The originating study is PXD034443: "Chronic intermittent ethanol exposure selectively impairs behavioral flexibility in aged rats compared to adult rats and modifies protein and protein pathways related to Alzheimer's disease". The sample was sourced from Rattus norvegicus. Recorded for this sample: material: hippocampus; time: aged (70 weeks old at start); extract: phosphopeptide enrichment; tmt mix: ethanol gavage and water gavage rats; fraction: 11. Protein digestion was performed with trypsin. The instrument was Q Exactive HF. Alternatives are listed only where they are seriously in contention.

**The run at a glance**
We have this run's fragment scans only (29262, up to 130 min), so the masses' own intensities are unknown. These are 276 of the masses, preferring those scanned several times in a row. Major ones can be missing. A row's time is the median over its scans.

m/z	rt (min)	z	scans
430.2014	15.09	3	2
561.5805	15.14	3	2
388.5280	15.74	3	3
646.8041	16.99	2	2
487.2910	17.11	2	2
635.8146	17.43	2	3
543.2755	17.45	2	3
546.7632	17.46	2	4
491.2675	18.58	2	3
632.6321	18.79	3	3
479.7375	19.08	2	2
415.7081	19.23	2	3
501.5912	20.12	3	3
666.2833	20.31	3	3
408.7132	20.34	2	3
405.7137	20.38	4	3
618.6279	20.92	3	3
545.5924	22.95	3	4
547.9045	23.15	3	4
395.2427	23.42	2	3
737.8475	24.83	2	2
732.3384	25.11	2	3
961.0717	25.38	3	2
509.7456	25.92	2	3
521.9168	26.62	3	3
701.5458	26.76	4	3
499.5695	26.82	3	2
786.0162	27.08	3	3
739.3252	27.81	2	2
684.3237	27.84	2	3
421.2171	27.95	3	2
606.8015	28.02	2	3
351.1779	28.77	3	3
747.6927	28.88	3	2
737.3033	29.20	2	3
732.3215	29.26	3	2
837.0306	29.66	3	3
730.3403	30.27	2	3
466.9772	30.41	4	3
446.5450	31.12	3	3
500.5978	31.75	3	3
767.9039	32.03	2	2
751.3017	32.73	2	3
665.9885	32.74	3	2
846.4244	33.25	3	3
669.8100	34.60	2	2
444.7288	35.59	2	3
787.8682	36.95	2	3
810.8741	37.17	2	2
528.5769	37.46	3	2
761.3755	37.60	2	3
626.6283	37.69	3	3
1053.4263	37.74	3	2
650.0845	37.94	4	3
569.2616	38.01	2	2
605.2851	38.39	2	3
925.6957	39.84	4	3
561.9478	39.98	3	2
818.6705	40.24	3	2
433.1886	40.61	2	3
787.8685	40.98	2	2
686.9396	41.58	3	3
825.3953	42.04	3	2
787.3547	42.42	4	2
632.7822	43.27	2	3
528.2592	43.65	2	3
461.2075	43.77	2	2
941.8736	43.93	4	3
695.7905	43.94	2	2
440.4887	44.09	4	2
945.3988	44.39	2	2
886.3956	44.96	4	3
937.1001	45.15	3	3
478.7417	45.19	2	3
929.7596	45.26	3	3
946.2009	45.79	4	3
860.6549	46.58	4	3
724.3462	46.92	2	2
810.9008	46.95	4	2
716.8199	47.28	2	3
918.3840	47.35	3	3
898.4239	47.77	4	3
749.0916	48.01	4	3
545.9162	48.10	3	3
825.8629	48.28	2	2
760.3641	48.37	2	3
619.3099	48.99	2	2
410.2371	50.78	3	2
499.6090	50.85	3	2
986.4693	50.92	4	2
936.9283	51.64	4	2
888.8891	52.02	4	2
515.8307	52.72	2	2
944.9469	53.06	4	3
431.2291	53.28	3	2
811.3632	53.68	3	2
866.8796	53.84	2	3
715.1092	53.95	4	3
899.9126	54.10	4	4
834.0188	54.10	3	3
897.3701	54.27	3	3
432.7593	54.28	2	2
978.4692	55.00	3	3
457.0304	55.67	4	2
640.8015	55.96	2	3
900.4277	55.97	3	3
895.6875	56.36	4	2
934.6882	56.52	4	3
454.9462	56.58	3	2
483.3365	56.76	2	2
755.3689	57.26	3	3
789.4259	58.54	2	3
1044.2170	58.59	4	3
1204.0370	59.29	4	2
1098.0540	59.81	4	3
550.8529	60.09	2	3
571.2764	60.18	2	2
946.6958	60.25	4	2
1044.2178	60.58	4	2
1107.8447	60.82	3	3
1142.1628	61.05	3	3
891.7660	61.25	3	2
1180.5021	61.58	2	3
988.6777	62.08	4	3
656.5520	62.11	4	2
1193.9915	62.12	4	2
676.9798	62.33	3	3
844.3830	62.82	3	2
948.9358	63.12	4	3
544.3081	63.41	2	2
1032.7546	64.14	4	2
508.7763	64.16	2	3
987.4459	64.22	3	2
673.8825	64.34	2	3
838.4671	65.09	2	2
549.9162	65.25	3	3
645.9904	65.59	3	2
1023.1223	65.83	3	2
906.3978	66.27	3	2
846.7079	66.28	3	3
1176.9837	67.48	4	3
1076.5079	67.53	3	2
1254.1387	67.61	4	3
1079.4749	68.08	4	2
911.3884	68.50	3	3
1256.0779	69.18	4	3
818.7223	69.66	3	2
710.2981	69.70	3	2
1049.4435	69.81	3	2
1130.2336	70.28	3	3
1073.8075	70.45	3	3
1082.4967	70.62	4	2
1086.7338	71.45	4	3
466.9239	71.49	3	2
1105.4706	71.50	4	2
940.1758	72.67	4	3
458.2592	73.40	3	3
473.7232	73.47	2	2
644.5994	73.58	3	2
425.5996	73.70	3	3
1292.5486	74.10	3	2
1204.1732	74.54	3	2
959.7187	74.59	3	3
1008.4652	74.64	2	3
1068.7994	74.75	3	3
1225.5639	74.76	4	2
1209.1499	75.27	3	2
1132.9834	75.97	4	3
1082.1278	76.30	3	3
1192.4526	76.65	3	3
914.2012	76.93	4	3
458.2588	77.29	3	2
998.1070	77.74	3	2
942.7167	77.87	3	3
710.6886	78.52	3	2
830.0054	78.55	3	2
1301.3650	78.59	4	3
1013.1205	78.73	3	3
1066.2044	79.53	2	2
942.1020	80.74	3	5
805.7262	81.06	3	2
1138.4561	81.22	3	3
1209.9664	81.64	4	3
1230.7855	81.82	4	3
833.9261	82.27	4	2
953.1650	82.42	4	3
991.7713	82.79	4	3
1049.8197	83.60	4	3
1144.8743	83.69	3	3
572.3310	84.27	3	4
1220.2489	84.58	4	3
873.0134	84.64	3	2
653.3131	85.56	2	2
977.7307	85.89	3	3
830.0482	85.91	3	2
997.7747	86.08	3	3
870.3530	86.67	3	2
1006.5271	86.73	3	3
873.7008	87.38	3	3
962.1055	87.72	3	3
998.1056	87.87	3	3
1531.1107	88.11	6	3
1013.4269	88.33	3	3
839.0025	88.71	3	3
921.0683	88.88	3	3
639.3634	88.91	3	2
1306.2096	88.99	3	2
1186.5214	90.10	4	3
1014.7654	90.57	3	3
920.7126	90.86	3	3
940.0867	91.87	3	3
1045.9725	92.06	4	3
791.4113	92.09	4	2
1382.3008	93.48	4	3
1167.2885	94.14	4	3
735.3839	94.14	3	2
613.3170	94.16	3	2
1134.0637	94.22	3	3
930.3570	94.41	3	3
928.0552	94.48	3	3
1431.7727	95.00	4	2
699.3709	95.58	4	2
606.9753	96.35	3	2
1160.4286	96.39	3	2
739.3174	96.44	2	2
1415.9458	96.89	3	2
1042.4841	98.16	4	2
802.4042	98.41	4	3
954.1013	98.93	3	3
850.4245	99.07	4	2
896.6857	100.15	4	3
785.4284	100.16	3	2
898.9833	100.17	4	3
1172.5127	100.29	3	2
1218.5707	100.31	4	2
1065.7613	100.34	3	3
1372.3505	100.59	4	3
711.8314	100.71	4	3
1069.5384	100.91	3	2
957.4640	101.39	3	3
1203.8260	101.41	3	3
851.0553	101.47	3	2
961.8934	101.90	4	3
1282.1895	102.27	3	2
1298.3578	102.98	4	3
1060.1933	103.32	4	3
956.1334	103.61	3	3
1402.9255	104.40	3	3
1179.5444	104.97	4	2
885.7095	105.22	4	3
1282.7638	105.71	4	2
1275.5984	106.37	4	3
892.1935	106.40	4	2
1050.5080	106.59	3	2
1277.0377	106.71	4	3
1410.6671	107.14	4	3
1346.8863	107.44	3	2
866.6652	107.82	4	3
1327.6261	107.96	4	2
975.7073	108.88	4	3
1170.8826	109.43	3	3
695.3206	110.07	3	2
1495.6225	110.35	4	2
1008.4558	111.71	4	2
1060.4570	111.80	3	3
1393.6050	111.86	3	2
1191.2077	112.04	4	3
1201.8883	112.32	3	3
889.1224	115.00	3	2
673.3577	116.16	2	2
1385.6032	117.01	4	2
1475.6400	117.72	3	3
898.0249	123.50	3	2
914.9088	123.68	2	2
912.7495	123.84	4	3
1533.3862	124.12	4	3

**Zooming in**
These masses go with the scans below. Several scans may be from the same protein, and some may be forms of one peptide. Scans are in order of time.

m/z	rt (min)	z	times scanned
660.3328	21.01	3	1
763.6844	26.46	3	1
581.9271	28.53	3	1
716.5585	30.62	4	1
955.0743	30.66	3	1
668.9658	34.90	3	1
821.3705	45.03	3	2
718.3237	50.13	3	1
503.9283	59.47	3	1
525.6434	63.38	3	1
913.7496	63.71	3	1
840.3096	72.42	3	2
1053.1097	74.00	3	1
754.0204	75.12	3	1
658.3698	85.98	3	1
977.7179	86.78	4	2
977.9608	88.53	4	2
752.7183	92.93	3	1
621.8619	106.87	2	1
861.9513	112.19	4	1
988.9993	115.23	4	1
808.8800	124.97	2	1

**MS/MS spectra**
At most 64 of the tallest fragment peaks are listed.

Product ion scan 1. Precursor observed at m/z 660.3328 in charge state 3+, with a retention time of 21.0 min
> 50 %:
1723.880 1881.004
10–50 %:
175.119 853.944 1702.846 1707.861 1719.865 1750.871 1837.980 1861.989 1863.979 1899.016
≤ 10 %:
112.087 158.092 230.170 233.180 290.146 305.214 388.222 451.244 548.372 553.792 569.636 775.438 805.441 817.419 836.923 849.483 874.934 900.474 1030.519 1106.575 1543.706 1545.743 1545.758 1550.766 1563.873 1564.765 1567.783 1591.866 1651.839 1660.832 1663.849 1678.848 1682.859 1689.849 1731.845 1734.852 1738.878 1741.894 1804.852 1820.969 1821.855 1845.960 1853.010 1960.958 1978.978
Marked peaks: 175.12 -> y(1) +R; 290.15 -> y(2) +D; 775.44 -> b(4); 388.22 -> b(4)++; 1689.85 -> b(9); 158.09 -> y(1)-NH3; 1106.58 -> y(7)-H3PO4; 553.79 -> y(7)-H3PO4++; 451.24 -> b(6)-H3PO4++; 1030.52 -> b(7)-H3PO4; 1591.87 -> b(9)-H3PO4; 853.94 -> b(10)-H3PO4++; 1978.98 -> prec; 112.09 -> imm(R-NH3); 305.21 -> cleaved tag
Likeliest peptide: [TMTpro]-GRQEGS[Phospho]EK[TMTpro]EDR
Posterior probability: 90%
Runners-up: -
Protein: Leucine rich repeat containing 47 (Lrrc47, F1LT49)

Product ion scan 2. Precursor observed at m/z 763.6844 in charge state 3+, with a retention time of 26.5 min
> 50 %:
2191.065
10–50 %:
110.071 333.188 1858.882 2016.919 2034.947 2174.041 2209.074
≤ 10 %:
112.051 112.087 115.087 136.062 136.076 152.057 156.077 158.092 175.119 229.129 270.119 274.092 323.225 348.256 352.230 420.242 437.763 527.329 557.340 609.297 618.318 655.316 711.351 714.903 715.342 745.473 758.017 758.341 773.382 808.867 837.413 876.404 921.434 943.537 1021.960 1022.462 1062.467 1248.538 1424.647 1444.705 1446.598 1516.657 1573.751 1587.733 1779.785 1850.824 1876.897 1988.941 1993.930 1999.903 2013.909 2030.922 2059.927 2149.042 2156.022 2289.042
Marked peaks: 175.12 -> y(1) +R; 333.19 -> y(3) +SA; 618.32 -> y(6) +VAD; 876.40 -> y(8) +EE; 1062.47 -> y(10) +GE; 1248.54 -> y(12) +GE; 745.47 -> b(3) +[TMTpro]-QRR; 437.76 -> b(4)++ +E; 921.43 -> b(13)++; 1022.46 -> b(15)++ +DS; 158.09 -> y(1)-NH3; 229.13 -> y(2)-NH3; 1446.60 -> y(14)-H3PO4; 943.54 -> b(5)-H3PO4; 1444.71 -> b(10)-H3PO4; 1573.75 -> b(11)-H3PO4; 1858.88 -> b(14)-H3PO4; 758.02 -> prec-NH3+++; 2289.04 -> prec; 112.09 -> imm(R-NH3)
Likeliest peptide: [TMTpro]-QRRES[Phospho]GEGEEEVADSAR
Posterior probability: 99%
Runners-up: -
Protein: Leucine rich repeat containing 47 (Lrrc47, F1LT49)

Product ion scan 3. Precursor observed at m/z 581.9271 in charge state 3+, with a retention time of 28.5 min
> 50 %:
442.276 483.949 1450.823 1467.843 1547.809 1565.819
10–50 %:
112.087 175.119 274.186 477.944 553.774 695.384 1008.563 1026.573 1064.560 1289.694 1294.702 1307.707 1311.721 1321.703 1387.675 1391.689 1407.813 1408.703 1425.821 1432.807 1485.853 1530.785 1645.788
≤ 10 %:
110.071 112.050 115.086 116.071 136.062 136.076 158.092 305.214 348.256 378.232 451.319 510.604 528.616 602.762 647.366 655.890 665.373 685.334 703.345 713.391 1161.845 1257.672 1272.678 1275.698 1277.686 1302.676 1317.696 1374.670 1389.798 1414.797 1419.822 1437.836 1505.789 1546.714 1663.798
Marked peaks: none
Likeliest peptide: unassigned

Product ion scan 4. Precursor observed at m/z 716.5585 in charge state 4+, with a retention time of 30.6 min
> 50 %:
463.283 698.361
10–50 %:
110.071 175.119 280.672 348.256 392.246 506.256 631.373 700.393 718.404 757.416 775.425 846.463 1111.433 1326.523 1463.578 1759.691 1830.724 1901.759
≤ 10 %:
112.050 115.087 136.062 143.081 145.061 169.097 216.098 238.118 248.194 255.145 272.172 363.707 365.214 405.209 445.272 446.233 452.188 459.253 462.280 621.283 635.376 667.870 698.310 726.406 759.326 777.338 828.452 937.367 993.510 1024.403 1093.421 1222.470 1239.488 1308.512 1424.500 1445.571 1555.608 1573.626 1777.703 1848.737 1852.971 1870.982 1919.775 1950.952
Marked peaks: 175.12 -> y(1) +R; 405.21 -> y(3) +TE; 506.26 -> y(4) +T; 621.28 -> y(5) +D; 1424.50 -> y(12); 392.25 -> b(1) +[TMTpro]-S; 463.28 -> b(2) +A; 631.37 -> b(4) +PA; 718.40 -> b(5) +S; 775.43 -> b(6) +G; 846.46 -> b(7) +A; 777.34 -> y(7)-H3PO4; 937.37 -> y(8)-H3PO4; 1024.40 -> y(9)-H3PO4; 1111.43 -> y(10)-H3PO4; 1239.49 -> y(11)-H3PO4; 1326.52 -> y(12)-H3PO4; 1463.58 -> y(13)-H3PO4; 1777.70 -> y(16)-H3PO4; 1848.74 -> y(17)-H3PO4; 1919.78 -> y(18)-H3PO4; 445.27 -> b(2)-H2O; 700.39 -> b(5)-H2O; 757.42 -> b(6)-H2O; 828.45 -> b(7)-H2O; 115.09 -> internal-AA-CO; 143.08 -> internal-AA; 145.06 -> internal-SG; 169.10 -> internal-AP; 216.10 -> internal-SQ; 452.19 -> internal-ADQH; 110.07 -> imm(H)
Likeliest peptide: [TMTpro]-SAPASGAAAADQHSQSSC[Carbamidomethyl]SS[Phospho]DTTER
Posterior probability: 50%
Runners-up: [TMTpro]-SAPASGAAAADQHSQSSC[Carbamidomethyl]S[Phospho]SDTTER 45%
Protein: YY1 associated factor 2 (Yaf2, D3ZII7)

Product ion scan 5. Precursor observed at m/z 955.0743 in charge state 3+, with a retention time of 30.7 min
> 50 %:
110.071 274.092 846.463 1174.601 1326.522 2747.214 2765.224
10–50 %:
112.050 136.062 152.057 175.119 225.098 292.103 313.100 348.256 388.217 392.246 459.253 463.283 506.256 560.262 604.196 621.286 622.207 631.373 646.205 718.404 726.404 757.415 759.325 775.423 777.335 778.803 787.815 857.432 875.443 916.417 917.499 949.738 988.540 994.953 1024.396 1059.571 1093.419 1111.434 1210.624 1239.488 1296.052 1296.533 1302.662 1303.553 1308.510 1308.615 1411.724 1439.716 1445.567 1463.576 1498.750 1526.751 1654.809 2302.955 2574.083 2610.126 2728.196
Marked peaks: 175.12 -> y(1) +R; 506.26 -> y(4) +TTE; 621.29 -> y(5) +D; 392.25 -> b(1) +[TMTpro]-S; 463.28 -> b(2) +A; 631.37 -> b(4) +PA; 718.40 -> b(5) +S; 775.42 -> b(6) +G; 846.46 -> b(7) +A; 917.50 -> b(8) +A; 988.54 -> b(9) +A; 1059.57 -> b(10) +A; 1174.60 -> b(11) +D; 1302.66 -> b(12) +Q; 1439.72 -> b(13) +H; 1526.75 -> b(14) +S; 1654.81 -> b(15) +Q; 994.95 -> b(18)++ +SSC[Carbamidomethyl]; 777.34 -> y(7)-H3PO4; 1024.40 -> y(9)-H3PO4; 1111.43 -> y(10)-H3PO4; 1239.49 -> y(11)-H3PO4; 1326.52 -> y(12)-H3PO4; 1463.58 -> y(13)-H3PO4; 2302.96 -> y(23)-H3PO4; 757.42 -> b(6)-H2O; 1296.05 -> b(24)-H3PO4++; 1411.72 -> a(13); 1498.75 -> a(14); 225.10 -> internal-HS; 110.07 -> imm(H)
Likeliest peptide: [TMTpro]-SAPASGAAAADQHSQSSC[Carbamidomethyl]SS[Phospho]DTTER
Posterior probability: 50%
Runners-up: [TMTpro]-SAPASGAAAADQHSQSSC[Carbamidomethyl]S[Phospho]SDTTER 45%
Protein: YY1 associated factor 2 (Yaf2, D3ZII7)

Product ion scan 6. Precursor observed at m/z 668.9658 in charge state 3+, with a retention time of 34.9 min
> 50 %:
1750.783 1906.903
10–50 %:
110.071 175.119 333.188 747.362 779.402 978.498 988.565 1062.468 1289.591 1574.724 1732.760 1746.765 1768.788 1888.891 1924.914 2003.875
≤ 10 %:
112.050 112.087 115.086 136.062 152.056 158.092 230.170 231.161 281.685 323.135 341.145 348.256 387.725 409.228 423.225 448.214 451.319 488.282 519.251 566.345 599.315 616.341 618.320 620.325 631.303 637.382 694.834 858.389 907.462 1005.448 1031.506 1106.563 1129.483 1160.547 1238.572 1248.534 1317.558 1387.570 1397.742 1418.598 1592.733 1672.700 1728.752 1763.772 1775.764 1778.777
Relative to scan 2, the neutral mass is about 284.16 Da lighter. Shared peaks include scan 2's y(1), y(3), y(6), y(10) and y(12).
Marked peaks: 175.12 -> y(1) +R; 333.19 -> y(3) +SA; 448.21 -> y(4) +D; 519.25 -> y(5) +A; 618.32 -> y(6) +V; 747.36 -> y(7) +E; 1005.45 -> y(9) +EE; 1062.47 -> y(10) +G; 1248.53 -> y(12) +GE; 231.16 -> b(1)++ +[TMTpro]-R; 1129.48 -> b(7); 1387.57 -> b(9) +EE; 1672.70 -> b(12) +VAD; 158.09 -> y(1)-NH3; 858.39 -> y(8)-H2O; 1317.56 -> y(13)-H3PO4; 423.23 -> b(5)-H3PO4++; 1031.51 -> b(7)-H3PO4; 1160.55 -> b(8)-H3PO4; 1289.59 -> b(9)-H3PO4; 694.83 -> b(10)-H3PO4++; 1574.72 -> b(12)-H3PO4; 112.09 -> imm(R-NH3)
Likeliest peptide: [TMTpro]-RES[Phospho]GEGEEEVADSAR
Posterior probability: 99%
Runners-up: -
Protein: Leucine rich repeat containing 47 (Lrrc47, F1LT49)

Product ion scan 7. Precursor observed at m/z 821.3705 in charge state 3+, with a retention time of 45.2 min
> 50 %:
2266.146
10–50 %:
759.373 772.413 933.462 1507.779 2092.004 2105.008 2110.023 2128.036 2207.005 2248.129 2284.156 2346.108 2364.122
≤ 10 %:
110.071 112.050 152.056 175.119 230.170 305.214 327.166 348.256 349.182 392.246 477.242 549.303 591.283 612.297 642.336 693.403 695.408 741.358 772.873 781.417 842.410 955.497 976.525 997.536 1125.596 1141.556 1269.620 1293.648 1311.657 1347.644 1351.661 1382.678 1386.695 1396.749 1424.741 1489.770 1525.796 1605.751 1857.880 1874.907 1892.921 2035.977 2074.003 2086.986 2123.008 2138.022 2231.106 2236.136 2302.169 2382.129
Marked peaks: 175.12 -> y(1) +R; 477.24 -> y(4) +SQS; 591.28 -> y(5) +N; 759.37 -> y(7) +PA; 392.25 -> b(1) +[TMTpro]-S; 741.36 -> y(7)-H2O; 842.41 -> y(8)-H3PO4; 955.50 -> y(9)-H3PO4; 1141.56 -> y(11)-H3PO4; 1269.62 -> y(12)-H3PO4; 997.54 -> b(7)-H3PO4; 1125.60 -> b(8)-H3PO4; 1311.66 -> b(10)-H3PO4; 1424.74 -> b(11)-H3PO4; 1605.75 -> b(12)-H3PO4; 305.21 -> cleaved tag
Likeliest peptide: [TMTpro]-SPPREGS[Phospho]QGELT[Phospho]PANSQSR
Posterior probability: 75%
Runners-up: [TMTpro]-S[Phospho]PPREGSQGELT[Phospho]PANSQSR 25%
Protein: COP9 signalosome complex subunit 1 (Gps1, P97834)

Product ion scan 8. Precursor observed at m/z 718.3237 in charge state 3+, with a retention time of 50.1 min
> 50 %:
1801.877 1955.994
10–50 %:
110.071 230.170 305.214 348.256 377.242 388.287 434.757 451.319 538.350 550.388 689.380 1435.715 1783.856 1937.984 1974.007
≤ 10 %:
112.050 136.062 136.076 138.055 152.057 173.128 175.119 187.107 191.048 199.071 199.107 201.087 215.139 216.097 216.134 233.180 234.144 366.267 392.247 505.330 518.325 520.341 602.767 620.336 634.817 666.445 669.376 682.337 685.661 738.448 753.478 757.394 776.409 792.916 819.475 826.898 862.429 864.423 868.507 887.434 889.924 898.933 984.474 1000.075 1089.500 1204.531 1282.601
Marked peaks: 451.32 -> y(1) +K[TMTpro]; 538.35 -> y(2) +S; 520.34 -> y(2)-H2O; 898.93 -> y(12)-H3PO4++; 685.66 -> prec-H3PO4+++; 136.08 -> imm(Y); 305.21 -> cleaved tag
Likeliest peptide: [Acetyl]-SEQEVTY[Phospho]S[Phospho]SVRFSK[TMTpro]
Posterior probability: 10%
Runners-up: [Acetyl]-SEQEVTY[Phospho]SS[Phospho]VRFSK[TMTpro] 10%; [Acetyl]-SEQEVTYS[Phospho]S[Phospho]VRFSK[TMTpro] 5%; [Acetyl]-SEQEVT[Phospho]Y[Phospho]SSVRFSK[TMTpro] 5%
Protein: Ly49 stimulatory receptor 8 (Klra5, E9PTN0), if the peptide is right

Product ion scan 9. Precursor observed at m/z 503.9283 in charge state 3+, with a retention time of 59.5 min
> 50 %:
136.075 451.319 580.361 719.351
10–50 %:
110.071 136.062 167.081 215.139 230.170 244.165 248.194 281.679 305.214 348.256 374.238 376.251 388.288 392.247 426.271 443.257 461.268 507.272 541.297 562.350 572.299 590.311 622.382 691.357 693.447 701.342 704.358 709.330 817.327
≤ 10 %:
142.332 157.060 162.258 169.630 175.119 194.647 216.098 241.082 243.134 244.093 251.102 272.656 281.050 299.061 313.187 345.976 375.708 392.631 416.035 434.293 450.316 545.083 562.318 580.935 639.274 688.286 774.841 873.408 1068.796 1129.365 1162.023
Marked peaks: 451.32 -> y(1) +K[TMTpro]; 580.36 -> y(2) +E; 693.45 -> y(3) +I; 392.25 -> b(1) +[TMTpro]-S; 688.29 -> b(3) +S[Phospho]E; 817.33 -> b(4) +E; 434.29 -> y(1)-NH3; 562.35 -> y(2)-H2O; 281.68 -> y(2)-H2O++; 461.27 -> b(2)-H3PO4; 590.31 -> b(3)-H3PO4; 719.35 -> b(4)-H3PO4; 305.21 -> cleaved tag
Likeliest peptide: [TMTpro]-SS[Phospho]EEIEK[TMTpro]
Posterior probability: 45%
Runners-up: [TMTpro]-SS[Phospho]EELEK[TMTpro] 45%
Protein: glycerol kinase (Gk, A0ABK0LJ08)

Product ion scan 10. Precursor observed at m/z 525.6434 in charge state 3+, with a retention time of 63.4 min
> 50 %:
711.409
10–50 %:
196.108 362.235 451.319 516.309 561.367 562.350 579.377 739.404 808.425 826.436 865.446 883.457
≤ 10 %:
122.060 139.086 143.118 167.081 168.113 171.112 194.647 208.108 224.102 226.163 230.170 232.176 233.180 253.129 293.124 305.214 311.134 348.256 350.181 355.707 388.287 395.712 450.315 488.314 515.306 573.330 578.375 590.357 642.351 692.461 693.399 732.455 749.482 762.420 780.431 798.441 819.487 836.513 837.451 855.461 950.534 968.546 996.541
Marked peaks: 451.32 -> y(1) +K[TMTpro]; 226.16 -> y(1)++; 579.38 -> y(2) +Q; 692.46 -> y(3) +L; 749.48 -> y(4) +G; 836.51 -> y(5) +S; 362.24 -> b(1) +[TMTpro]-G; 516.31 -> b(3) +PG; 573.33 -> b(4) +G; 642.35 -> b(5) +S[Dehydrated]; 739.40 -> b(6) +P; 826.44 -> b(7) +S; 883.46 -> b(8) +G; 996.54 -> b(9) +L; 561.37 -> y(2)-H2O; 562.35 -> y(2)-NH3; 732.46 -> y(4)-NH3; 819.49 -> y(5)-NH3; 808.43 -> b(7)-H2O; 865.45 -> b(8)-H2O; 488.31 -> a(3); 711.41 -> a(6); 798.44 -> a(7); 855.46 -> a(8); 968.55 -> a(9); 139.09 -> internal-S[Dehydrated]P-CO; 143.12 -> internal-GL-CO; 167.08 -> internal-S[Dehydrated]P; 171.11 -> internal-GL; 224.10 -> internal-GS[Dehydrated]P; 311.13 -> internal-GS[Dehydrated]PS; 305.21 -> cleaved tag
Likeliest peptide: [TMTpro]-GPGGS[Dehydrated]PSGLQK[TMTpro]
Posterior probability: 85%
Runners-up: -
Protein: Protein phosphatase 1 regulatory subunit 14A (Ppp1r14a, Q99MC0)

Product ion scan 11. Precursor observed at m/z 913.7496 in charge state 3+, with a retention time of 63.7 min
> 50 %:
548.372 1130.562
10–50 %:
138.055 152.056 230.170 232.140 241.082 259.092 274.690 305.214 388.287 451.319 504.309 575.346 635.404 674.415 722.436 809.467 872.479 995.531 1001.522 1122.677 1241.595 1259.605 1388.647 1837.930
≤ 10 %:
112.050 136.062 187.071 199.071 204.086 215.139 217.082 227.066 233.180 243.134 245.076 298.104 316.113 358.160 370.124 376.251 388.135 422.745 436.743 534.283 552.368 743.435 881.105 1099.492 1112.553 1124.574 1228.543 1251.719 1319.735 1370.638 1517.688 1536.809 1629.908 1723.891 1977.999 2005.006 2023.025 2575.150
Marked peaks: 451.32 -> y(1) +K[TMTpro]; 548.37 -> y(2) +P; 274.69 -> y(2)++; 635.40 -> y(3) +S; 722.44 -> y(4) +S; 809.47 -> y(5) +S; 995.53 -> y(7) +GE; 1124.57 -> y(8) +E; 376.25 -> b(1) +[TMTpro]-A; 504.31 -> b(2) +Q; 575.35 -> b(3) +A; 674.42 -> b(4) +V; 1099.49 -> b(7) +S[Phospho]EE; 1228.54 -> b(8) +E; 743.44 -> b(5)-H3PO4; 872.48 -> b(6)-H3PO4; 1001.52 -> b(7)-H3PO4; 1130.56 -> b(8)-H3PO4; 1259.61 -> b(9)-H3PO4; 1388.65 -> b(10)-H3PO4; 1517.69 -> b(11)-H3PO4; 187.07 -> internal-EG; 199.07 -> internal-ES-H2O; 217.08 -> internal-ES; 241.08 -> internal-EE-H2O; 259.09 -> internal-EE; 298.10 -> internal-EEG-H2O; 316.11 -> internal-EEG; 370.12 -> internal-EEE-H2O; 388.14 -> internal-EEE; 305.21 -> cleaved tag
Likeliest peptide: [TMTpro]-AQAVS[Phospho]EEEEEEEGESSSPK[TMTpro]
Posterior probability: 99%
Runners-up: -
Protein: ATP-dependent RNA helicase (Ddx24, A0A8I6AFW4)

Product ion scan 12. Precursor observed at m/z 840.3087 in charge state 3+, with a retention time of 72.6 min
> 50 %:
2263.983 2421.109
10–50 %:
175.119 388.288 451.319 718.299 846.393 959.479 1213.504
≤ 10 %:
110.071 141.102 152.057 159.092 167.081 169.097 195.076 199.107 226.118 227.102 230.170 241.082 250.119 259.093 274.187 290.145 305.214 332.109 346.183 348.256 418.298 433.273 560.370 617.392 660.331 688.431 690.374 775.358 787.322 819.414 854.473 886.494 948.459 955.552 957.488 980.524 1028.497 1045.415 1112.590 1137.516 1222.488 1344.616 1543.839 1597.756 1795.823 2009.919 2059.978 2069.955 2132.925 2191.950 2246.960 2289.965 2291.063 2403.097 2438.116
Marked peaks: none
Likeliest peptide: no confident match

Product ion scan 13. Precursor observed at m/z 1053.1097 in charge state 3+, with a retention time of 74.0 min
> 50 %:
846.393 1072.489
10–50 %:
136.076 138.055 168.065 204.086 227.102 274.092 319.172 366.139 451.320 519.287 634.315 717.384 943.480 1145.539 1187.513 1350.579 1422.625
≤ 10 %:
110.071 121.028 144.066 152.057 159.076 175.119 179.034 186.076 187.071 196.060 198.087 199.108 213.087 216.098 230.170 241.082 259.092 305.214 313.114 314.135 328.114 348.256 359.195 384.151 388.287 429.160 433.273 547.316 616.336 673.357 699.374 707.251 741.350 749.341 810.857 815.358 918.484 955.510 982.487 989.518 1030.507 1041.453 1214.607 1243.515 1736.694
Marked peaks: 175.12 -> y(1) +R; 319.17 -> y(3) +SG; 519.29 -> y(5) +TV; 634.32 -> y(6) +D; 749.34 -> y(7) +D; 846.39 -> y(8) +P; 1072.49 -> y(10) +PE; 1187.51 -> y(11) +D; 1350.58 -> y(12) +Y; 433.27 -> b(1) +[TMTpro]-Q; 547.32 -> b(2) +N; 815.36 -> b(4) +S[Phospho]T; 1041.45 -> b(6) +PE; 1243.52 -> b(8) +SD; 1736.69 -> b(12); 616.34 -> b(3)-H3PO4; 717.38 -> b(4)-H3PO4; 943.48 -> b(6)-H3PO4; 1030.51 -> b(7)-H3PO4; 1145.54 -> b(8)-H3PO4; 198.09 -> internal-NT-H2O; 199.11 -> internal-TP; 213.09 -> internal-DP; 216.10 -> internal-NT; 227.10 -> internal-PE; 314.14 -> internal-PES; 328.11 -> internal-PDD; 429.16 -> internal-PESD; 707.25 -> internal-PESDYD; 136.08 -> imm(Y); 305.21 -> cleaved tag
Likeliest peptide: [TMTpro]-QNS[Phospho]TPESDYDNTAYDPEPDDTVSGR
Posterior probability: 70%
Runners-up: [TMTpro]-QNST[Phospho]PESDYDNTAYDPEPDDTVSGR 30%
Protein: ARF GTPase-activating protein GIT2 (Git2, Q66H91)

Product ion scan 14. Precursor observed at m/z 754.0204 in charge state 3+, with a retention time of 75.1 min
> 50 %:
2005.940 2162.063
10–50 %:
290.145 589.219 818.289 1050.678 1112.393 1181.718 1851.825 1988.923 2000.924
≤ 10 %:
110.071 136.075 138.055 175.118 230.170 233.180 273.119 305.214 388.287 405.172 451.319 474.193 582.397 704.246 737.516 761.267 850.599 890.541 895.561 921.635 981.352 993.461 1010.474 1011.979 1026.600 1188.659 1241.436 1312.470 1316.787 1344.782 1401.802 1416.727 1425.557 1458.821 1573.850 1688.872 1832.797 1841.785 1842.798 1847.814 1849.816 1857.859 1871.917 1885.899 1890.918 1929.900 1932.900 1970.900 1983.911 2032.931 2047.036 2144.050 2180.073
Marked peaks: 290.15 -> y(2) +RD; 405.17 -> y(3) +D; 737.52 -> b(1) +[TMTpro]-K[TMTpro]; 850.60 -> b(2) +L; 921.64 -> b(3) +A; 1050.68 -> b(4) +E; 1181.72 -> b(5) +M; 1344.78 -> b(6) +Y; 1401.80 -> b(7) +G; 1458.82 -> b(8) +G; 1573.85 -> b(9) +D; 1688.87 -> b(10) +D; 1970.90 -> b(12) +S[Phospho]D; 273.12 -> y(2)-NH3; 474.19 -> y(4)-H3PO4; 589.22 -> y(5)-H3PO4; 704.25 -> y(6)-H3PO4; 761.27 -> y(7)-H3PO4; 818.29 -> y(8)-H3PO4; 981.35 -> y(9)-H3PO4; 1112.39 -> y(10)-H3PO4; 1241.44 -> y(11)-H3PO4; 1312.47 -> y(12)-H3PO4; 1425.56 -> y(13)-H3PO4; 1316.79 -> a(6); 136.08 -> imm(Y); 305.21 -> cleaved tag
Likeliest peptide: [TMTpro]-K[TMTpro]LAEMYGGDDS[Phospho]DRD
Posterior probability: 99%
Runners-up: -
Protein: Cadherin 9 (Cdh9, A0ABK0LDS0)

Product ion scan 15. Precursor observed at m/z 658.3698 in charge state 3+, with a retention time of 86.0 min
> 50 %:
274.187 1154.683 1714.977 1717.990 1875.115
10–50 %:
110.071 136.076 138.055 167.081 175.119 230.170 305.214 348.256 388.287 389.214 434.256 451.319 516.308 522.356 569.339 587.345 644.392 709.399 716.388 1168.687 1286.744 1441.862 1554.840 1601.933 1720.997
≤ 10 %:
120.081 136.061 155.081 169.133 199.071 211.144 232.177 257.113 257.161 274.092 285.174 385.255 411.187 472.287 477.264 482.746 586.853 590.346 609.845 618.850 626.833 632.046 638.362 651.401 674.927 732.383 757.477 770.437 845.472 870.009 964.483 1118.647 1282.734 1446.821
Marked peaks: 175.12 -> y(1) +R; 274.19 -> y(2) +V; 389.21 -> y(3) +D; 434.26 -> b(1) +[TMTpro]-E; 644.39 -> b(3) +PL; 757.48 -> b(4) +I; 257.16 -> y(2)-NH3; 1118.65 -> y(7)-H3PO4; 1441.86 -> y(10)-H3PO4; 1601.93 -> b(9)-H3PO4; 305.21 -> cleaved tag
Likeliest peptide: [TMTpro]-EPLIIS[Phospho]K[TMTpro]DDVR
Posterior probability: 85%
Runners-up: -
Protein: Cadherin 9 (Cdh9, A0ABK0LDS0)

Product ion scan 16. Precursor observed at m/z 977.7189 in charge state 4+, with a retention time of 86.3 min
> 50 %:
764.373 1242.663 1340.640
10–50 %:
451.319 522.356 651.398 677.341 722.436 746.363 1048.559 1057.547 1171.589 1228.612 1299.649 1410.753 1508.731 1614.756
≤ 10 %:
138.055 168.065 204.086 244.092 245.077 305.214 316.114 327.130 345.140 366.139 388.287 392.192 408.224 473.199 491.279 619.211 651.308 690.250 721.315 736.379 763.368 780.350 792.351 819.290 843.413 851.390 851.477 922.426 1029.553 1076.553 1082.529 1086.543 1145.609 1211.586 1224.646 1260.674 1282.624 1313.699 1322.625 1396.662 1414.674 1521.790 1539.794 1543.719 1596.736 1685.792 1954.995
Marked peaks: 451.32 -> y(1) +K[TMTpro]; 522.36 -> y(2) +A; 651.40 -> y(3) +E; 722.44 -> y(4) +A; 851.48 -> y(5) +E; 1340.64 -> y(9); 1508.73 -> y(11) +PA; 491.28 -> b(2) +[TMTpro]-GE; 677.34 -> b(4) +GE; 764.37 -> b(5) +S; 1057.55 -> b(8) +PPV; 1171.59 -> b(9) +N; 1228.61 -> b(10) +G; 1299.65 -> b(11) +A; 1414.67 -> b(12) +D; 1543.72 -> b(13) +E; 1614.76 -> b(14) +A; 1685.79 -> b(15) +A; 1048.56 -> y(7)-H3PO4; 1145.61 -> y(8)-H3PO4; 1242.66 -> y(9)-H3PO4; 1322.63 -> y(9)-H2O; 1313.70 -> y(10)-H3PO4; 1410.75 -> y(11)-H3PO4; 1539.79 -> y(12)-H3PO4; 746.36 -> b(5)-H2O; 843.41 -> b(6)-H2O; 1211.59 -> b(10)-NH3; 1282.62 -> b(11)-NH3; 1396.66 -> b(12)-H2O; 1596.74 -> b(14)-H2O; 736.38 -> a(5); 1029.55 -> a(8); 244.09 -> internal-GAD; 245.08 -> internal-DE; 316.11 -> internal-EGE; 345.14 -> internal-ATGD; 408.22 -> internal-PPVN; 619.21 -> internal-PPS[Phospho]QE; 690.25 -> internal-PPS[Phospho]QEA; 305.21 -> cleaved tag
Likeliest peptide: [TMTpro]-GEGESPPVNGADEAAGATGDAIEPAPPS[Phospho]QEAEAK[TMTpro]
Posterior probability: 99%
Runners-up: -
Protein: MARCKS-related protein (Marcksl1, Q9EPH2)

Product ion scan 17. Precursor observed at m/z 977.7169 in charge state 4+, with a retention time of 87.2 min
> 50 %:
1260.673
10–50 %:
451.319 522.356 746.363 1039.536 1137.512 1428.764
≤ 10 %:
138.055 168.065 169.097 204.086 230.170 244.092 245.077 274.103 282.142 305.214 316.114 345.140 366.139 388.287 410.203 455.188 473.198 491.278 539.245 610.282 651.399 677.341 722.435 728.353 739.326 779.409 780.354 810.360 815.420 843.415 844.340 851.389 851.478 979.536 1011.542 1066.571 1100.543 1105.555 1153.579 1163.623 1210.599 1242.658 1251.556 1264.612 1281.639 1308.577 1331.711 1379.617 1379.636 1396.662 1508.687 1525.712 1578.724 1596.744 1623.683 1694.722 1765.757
Same precursor as scan 16. A modification may sit on another residue here, which would move the fragments between the two sites. Recurring here: that scan's b(2), b(4), y(1), y(2), y(3), y(4) and y(5).
Marked peaks: 451.32 -> y(1) +K[TMTpro]; 522.36 -> y(2) +A; 651.40 -> y(3) +E; 722.44 -> y(4) +A; 851.48 -> y(5) +E; 979.54 -> y(6) +Q; 1066.57 -> y(7) +S; 1163.62 -> y(8) +P; 1260.67 -> y(9) +P; 1331.71 -> y(10) +A; 1428.76 -> y(11) +P; 779.41 -> y(12)++ +E; 491.28 -> b(2) +[TMTpro]-GE; 677.34 -> b(4) +GE; 844.34 -> b(5) +S[Phospho]; 1137.51 -> b(8) +PPV; 1251.56 -> b(9) +N; 1308.58 -> b(10) +G; 1379.62 -> b(11) +A; 1623.68 -> b(13) +DE; 1694.72 -> b(14) +A; 1765.76 -> b(15) +A; 1242.66 -> y(9)-H2O; 746.36 -> b(5)-H3PO4; 843.42 -> b(6)-H3PO4; 1039.54 -> b(8)-H3PO4; 1153.58 -> b(9)-H3PO4; 1210.60 -> b(10)-H3PO4; 1281.64 -> b(11)-H3PO4; 1396.66 -> b(12)-H3PO4; 1525.71 -> b(13)-H3PO4; 1596.74 -> b(14)-H3PO4; 169.10 -> internal-PA; 244.09 -> internal-GAD; 245.08 -> internal-DE; 274.10 -> internal-TGD; 282.14 -> internal-PPS; 316.11 -> internal-EGE; 345.14 -> internal-SQE; 410.20 -> internal-PPSQ; 539.25 -> internal-PPSQE; 610.28 -> internal-PPSQEA; 305.21 -> cleaved tag
Likeliest peptide: [TMTpro]-GEGES[Phospho]PPVNGADEAAGATGDAIEPAPPSQEAEAK[TMTpro]
Posterior probability: 99%
Runners-up: -
Protein: MARCKS-related protein (Marcksl1, Q9EPH2)

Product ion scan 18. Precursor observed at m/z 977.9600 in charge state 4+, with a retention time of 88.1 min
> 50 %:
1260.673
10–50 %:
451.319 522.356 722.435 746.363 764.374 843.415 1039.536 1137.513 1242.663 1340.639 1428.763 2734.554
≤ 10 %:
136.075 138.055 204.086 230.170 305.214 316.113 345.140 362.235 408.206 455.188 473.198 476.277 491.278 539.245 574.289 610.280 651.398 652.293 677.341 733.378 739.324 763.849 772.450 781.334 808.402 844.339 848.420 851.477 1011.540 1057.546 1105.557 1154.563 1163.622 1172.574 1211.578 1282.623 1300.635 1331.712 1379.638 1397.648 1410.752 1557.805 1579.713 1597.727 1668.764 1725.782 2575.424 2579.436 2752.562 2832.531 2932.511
Against scan 16, this peptide measures about 0.96 Da heavier. Shared peaks include scan 16's b(4), b(5), b(8), y(1), y(2), y(3), y(4) and y(5). Shifted by that mass: that scan's b(9) to 1172.57, b(11) to 1300.64.
Marked peaks: 451.32 -> y(1) +K[TMTpro]; 522.36 -> y(2) +A; 651.40 -> y(3) +E; 722.44 -> y(4) +A; 851.48 -> y(5) +E; 1163.62 -> y(8) +PSQ; 1260.67 -> y(9) +P; 1331.71 -> y(10) +A; 1428.76 -> y(11) +P; 1557.81 -> y(12) +E; 362.24 -> b(1) +[TMTpro]-G; 491.28 -> b(2) +E; 677.34 -> b(4) +GE; 764.37 -> b(5) +S; 1057.55 -> b(8) +PPV; 1172.57 -> b(9) +N[Deamidated]; 1300.64 -> b(11) +GA; 1242.66 -> y(9)-H2O; 1410.75 -> y(11)-H2O; 746.36 -> b(5)-H2O; 843.42 -> b(6)-H2O; 1039.54 -> b(8)-H2O; 1154.56 -> b(9)-H2O; 1211.58 -> b(10)-H2O; 1282.62 -> b(11)-H2O; 1397.65 -> b(12)-H2O; 1597.73 -> b(14)-H2O; 1668.76 -> b(15)-H2O; 1725.78 -> b(16)-H2O; 316.11 -> internal-EGE; 345.14 -> internal-SQE; 539.25 -> internal-PPSQE; 610.28 -> internal-PPSQEA; 305.21 -> cleaved tag
Likeliest peptide: [TMTpro]-GEGESPPVN[Deamidated]GADEAAGAT[Phospho]GDAIEPAPPSQEAEAK[TMTpro]
Posterior probability: 90%
Runners-up: -
Protein: MARCKS-related protein (Marcksl1, Q9EPH2)

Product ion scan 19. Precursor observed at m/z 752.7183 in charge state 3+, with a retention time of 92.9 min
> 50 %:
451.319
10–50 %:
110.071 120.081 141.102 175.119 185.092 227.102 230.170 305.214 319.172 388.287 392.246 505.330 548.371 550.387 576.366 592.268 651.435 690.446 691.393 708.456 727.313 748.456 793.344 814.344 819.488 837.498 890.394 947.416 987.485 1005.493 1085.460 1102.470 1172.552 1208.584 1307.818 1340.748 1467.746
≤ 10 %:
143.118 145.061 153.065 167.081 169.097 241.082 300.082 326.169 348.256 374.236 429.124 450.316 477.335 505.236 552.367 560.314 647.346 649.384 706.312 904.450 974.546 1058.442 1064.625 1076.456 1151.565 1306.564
Marked peaks: 451.32 -> y(1) +K[TMTpro]; 550.39 -> y(2) +V; 651.44 -> y(3) +T; 708.46 -> y(4) +G; 837.50 -> y(5) +E; 1064.63 -> y(8) +GGL; 392.25 -> b(1) +[TMTpro]-S; 1306.56 -> b(10); 690.45 -> y(4)-H2O; 819.49 -> y(5)-H2O; 560.31 -> b(2)-H2O; 647.35 -> b(3)-H3PO4; 727.31 -> b(3)-H2O; 814.34 -> b(4)-H2O; 1151.57 -> b(9)-H3PO4; 1208.58 -> b(10)-H3PO4; 305.21 -> cleaved tag
Likeliest peptide: [TMTpro]-SWS[Phospho]SSTTAGGLEGTVK[TMTpro]
Posterior probability: 50%
Runners-up: [TMTpro]-S[Phospho]WSSSTTAGGLEGTVK[TMTpro] 25%; [TMTpro]-SWSS[Phospho]STTAGGLEGTVK[TMTpro] 15%
Protein: CAP-GLY domain containing linker protein family, member 4 (Clip4, A0ABK0M8E9)

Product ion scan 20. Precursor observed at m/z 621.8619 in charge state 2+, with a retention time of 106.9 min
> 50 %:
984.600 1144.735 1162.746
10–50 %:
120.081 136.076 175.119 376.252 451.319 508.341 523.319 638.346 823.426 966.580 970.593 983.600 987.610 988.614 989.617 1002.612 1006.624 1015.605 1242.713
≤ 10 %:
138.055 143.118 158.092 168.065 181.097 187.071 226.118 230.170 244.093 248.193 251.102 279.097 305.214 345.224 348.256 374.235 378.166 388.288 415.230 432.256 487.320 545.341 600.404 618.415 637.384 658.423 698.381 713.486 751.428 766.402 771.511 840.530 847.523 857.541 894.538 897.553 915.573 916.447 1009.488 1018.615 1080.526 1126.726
Marked peaks: 175.12 -> y(1) +R; 345.22 -> y(3) +GL; 432.26 -> y(4) +S; 545.34 -> y(5) +L; 658.42 -> y(6) +L; 771.51 -> y(7) +L; 698.38 -> b(3) +[TMTpro]-S[Phospho]LL; 158.09 -> y(1)-NH3; 415.23 -> y(4)-NH3; 487.32 -> b(2)-H3PO4; 600.40 -> b(3)-H3PO4; 713.49 -> b(4)-H3PO4; 857.54 -> b(6)-H3PO4; 1242.71 -> prec; 305.21 -> cleaved tag
Likeliest peptide: [TMTpro]-S[Phospho]LLLSGLR
Posterior probability: 90%
Runners-up: -
Protein: Junctophilin-4 (Jph4, Q69FB3)

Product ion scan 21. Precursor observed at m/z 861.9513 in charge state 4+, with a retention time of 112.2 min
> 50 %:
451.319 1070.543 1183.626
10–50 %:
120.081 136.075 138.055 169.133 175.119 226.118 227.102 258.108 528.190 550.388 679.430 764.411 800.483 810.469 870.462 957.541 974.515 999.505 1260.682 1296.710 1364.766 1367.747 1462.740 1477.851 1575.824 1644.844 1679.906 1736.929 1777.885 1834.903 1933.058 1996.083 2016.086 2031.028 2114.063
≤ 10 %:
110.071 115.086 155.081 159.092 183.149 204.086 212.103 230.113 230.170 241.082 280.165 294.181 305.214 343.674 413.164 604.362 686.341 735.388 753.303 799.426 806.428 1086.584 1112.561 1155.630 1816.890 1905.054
Marked peaks: 451.32 -> y(1) +K[TMTpro]; 550.39 -> y(2) +V; 679.43 -> y(3) +E; 810.47 -> y(4) +M; 957.54 -> y(5) +F; 1086.58 -> y(6) +E; 1260.68 -> b(5); 1462.74 -> b(7) +SD; 1575.82 -> b(8) +L; 1777.89 -> b(10) +SD; 1834.90 -> b(11) +G; 2031.03 -> b(13) +PV; 1364.77 -> b(7)-H3PO4; 1477.85 -> b(8)-H3PO4; 1644.84 -> b(9)-H2O; 1679.91 -> b(10)-H3PO4; 1736.93 -> b(11)-H3PO4; 1816.89 -> b(11)-H2O; 1933.06 -> b(13)-H3PO4; 2114.06 -> b(14)-H2O; 155.08 -> internal-GP; 230.11 -> internal-QE-CO; 258.11 -> internal-QE; 120.08 -> imm(F); 305.21 -> cleaved tag
Likeliest peptide: [TMTpro]-QK[TMTpro]S[Phospho]LDSDLSDGPVTVQEFMEVK[TMTpro]
Posterior probability: 90%
Runners-up: [TMTpro]-QK[TMTpro]SLDS[Phospho]DLSDGPVTVQEFMEVK[TMTpro] 10%
Protein: ARF GTPase-activating protein GIT2 (Git2, Q66H91)

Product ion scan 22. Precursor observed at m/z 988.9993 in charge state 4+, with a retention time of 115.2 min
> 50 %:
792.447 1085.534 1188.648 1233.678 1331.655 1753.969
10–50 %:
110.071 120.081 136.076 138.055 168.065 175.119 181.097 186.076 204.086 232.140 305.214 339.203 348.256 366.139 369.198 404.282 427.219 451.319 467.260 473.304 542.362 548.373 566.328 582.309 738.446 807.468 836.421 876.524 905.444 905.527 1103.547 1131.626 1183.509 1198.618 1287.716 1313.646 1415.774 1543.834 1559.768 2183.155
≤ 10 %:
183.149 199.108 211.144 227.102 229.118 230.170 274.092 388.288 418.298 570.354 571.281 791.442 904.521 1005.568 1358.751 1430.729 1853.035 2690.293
Marked peaks: 175.12 -> y(1) +R; 232.14 -> y(2) +G; 369.20 -> y(3) +H; 582.31 -> y(6) +GGV; 792.45 -> y(8) +PL; 905.53 -> y(9) +L; 1131.63 -> y(11) +PE; 1188.65 -> y(12) +G; 1287.72 -> y(13) +V; 1358.75 -> y(14) +A; 1415.77 -> y(15) +G; 1543.83 -> y(16) +Q; 1753.97 -> y(18) +PL; 1853.04 -> y(19) +V; 2183.16 -> y(23); 404.28 -> b(1) +[TMTpro]-V; 571.28 -> b(2) +S[Phospho]; 836.42 -> b(5) +PPA; 473.30 -> b(2)-H3PO4; 570.35 -> b(3)-H3PO4; 738.45 -> b(5)-H3PO4; 905.44 -> b(6)-H3PO4; 1103.55 -> b(8)-H3PO4; 1183.51 -> b(8)-H2O; 1331.66 -> b(10)-H3PO4; 1430.73 -> b(11)-H3PO4; 1559.77 -> b(12)-H3PO4; 181.10 -> internal-PT-H2O; 183.15 -> internal-PL-CO; 199.11 -> internal-PT; 211.14 -> internal-PL; 227.10 -> internal-PE; 229.12 -> internal-LD; 339.20 -> internal-PLQ; 427.22 -> internal-PTLD; 467.26 -> internal-PLQGA; 566.33 -> internal-PLQGAV; 110.07 -> imm(H); 305.21 -> cleaved tag
Likeliest peptide: [TMTpro]-VS[Phospho]PPAS[Phospho]PTLDVELGSGEVPLQGAVGPELPLGGVHGR
Posterior probability: 99%
Runners-up: -
Protein: E3 ubiquitin-protein ligase SH3RF1 (Sh3rf1, Q71F54)

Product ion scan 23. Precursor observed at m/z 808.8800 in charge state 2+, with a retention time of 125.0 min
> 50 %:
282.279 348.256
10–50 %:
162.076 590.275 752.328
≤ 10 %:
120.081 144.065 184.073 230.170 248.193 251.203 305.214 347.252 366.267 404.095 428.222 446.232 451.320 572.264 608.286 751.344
Marked peaks: none
Likeliest peptide: no peptide assigned

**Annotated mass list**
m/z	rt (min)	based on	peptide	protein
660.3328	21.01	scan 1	[TMTpro]-GRQEGS[Phospho]EK[TMTpro]EDR	Lrrc47
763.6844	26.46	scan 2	[TMTpro]-QRRES[Phospho]GEGEEEVADSAR	Lrrc47
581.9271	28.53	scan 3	unlabelled	-
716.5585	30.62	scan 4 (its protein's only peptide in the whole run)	[TMTpro]-SAPASGAAAADQHSQSSC[Carbamidomethyl]SS[Phospho]DTTER (site uncertain)	Yaf2 (rests on one peptide)
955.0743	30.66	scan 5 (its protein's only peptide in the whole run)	[TMTpro]-SAPASGAAAADQHSQSSC[Carbamidomethyl]SS[Phospho]DTTER (site uncertain)	Yaf2 (rests on one peptide)
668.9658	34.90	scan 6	[TMTpro]-RES[Phospho]GEGEEEVADSAR	Lrrc47
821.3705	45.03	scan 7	[TMTpro]-SPPREGS[Phospho]QGELT[Phospho]PANSQSR (site uncertain)	Gps1
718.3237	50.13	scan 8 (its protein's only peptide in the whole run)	[Acetyl]-SEQEVTY[Phospho]S[Phospho]SVRFSK[TMTpro] (only a guess)	Klra5, if the peptide is right (rests on one peptide)
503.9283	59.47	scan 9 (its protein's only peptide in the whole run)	[TMTpro]-SS[Phospho]EEIEK[TMTpro] (I or L uncertain)	glycerol kinase (A0ABK0LJ08) (rests on one peptide)
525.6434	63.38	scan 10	[TMTpro]-GPGGS[Dehydrated]PSGLQK[TMTpro]	Ppp1r14a
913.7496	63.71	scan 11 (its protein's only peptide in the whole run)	[TMTpro]-AQAVS[Phospho]EEEEEEEGESSSPK[TMTpro]	Ddx24 (rests on one peptide)
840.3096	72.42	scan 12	unlabelled	-
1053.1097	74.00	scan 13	[TMTpro]-QNS[Phospho]TPESDYDNTAYDPEPDDTVSGR (site uncertain)	Git2
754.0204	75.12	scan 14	[TMTpro]-K[TMTpro]LAEMYGGDDS[Phospho]DRD	Cdh9
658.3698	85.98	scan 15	[TMTpro]-EPLIIS[Phospho]K[TMTpro]DDVR	Cdh9
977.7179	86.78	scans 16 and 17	[TMTpro]-GEGES[Phospho]PPVNGADEAAGATGDAIEPAPPSQEAEAK[TMTpro]	Marcksl1
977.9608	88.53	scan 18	[TMTpro]-GEGESPPVN[Deamidated]GADEAAGAT[Phospho]GDAIEPAPPSQEAEAK[TMTpro]	Marcksl1
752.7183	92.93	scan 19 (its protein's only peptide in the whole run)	[TMTpro]-SWS[Phospho]SSTTAGGLEGTVK[TMTpro] (site uncertain)	Clip4 (rests on one peptide)
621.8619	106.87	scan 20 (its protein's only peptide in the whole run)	[TMTpro]-S[Phospho]LLLSGLR	Jph4 (rests on one peptide)
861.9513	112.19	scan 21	[TMTpro]-QK[TMTpro]S[Phospho]LDSDLSDGPVTVQEFMEVK[TMTpro] (site uncertain)	Git2
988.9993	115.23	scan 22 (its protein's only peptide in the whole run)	[TMTpro]-VS[Phospho]PPAS[Phospho]PTLDVELGSGEVPLQGAVGPELPLGGVHGR	Sh3rf1 (rests on one peptide)
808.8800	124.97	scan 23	unlabelled	-

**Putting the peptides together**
- Scans 1, 2 and 6: 3 peptides of Leucine rich repeat containing 47 (Lrrc47, F1LT49). These scans cover residues 291-301 and 309-325 of its 601 residues.
- Scans 13 and 21: 2 peptides of ARF GTPase-activating protein GIT2 (Git2, Q66H91). These scans cover residues 413-434 and 584-608 of its 759 residues.
- Scans 14 and 15: 2 peptides of Cadherin 9 (Cdh9, A0ABK0LDS0). These scans cover residues 661-671 and 794-807 of its 807 residues.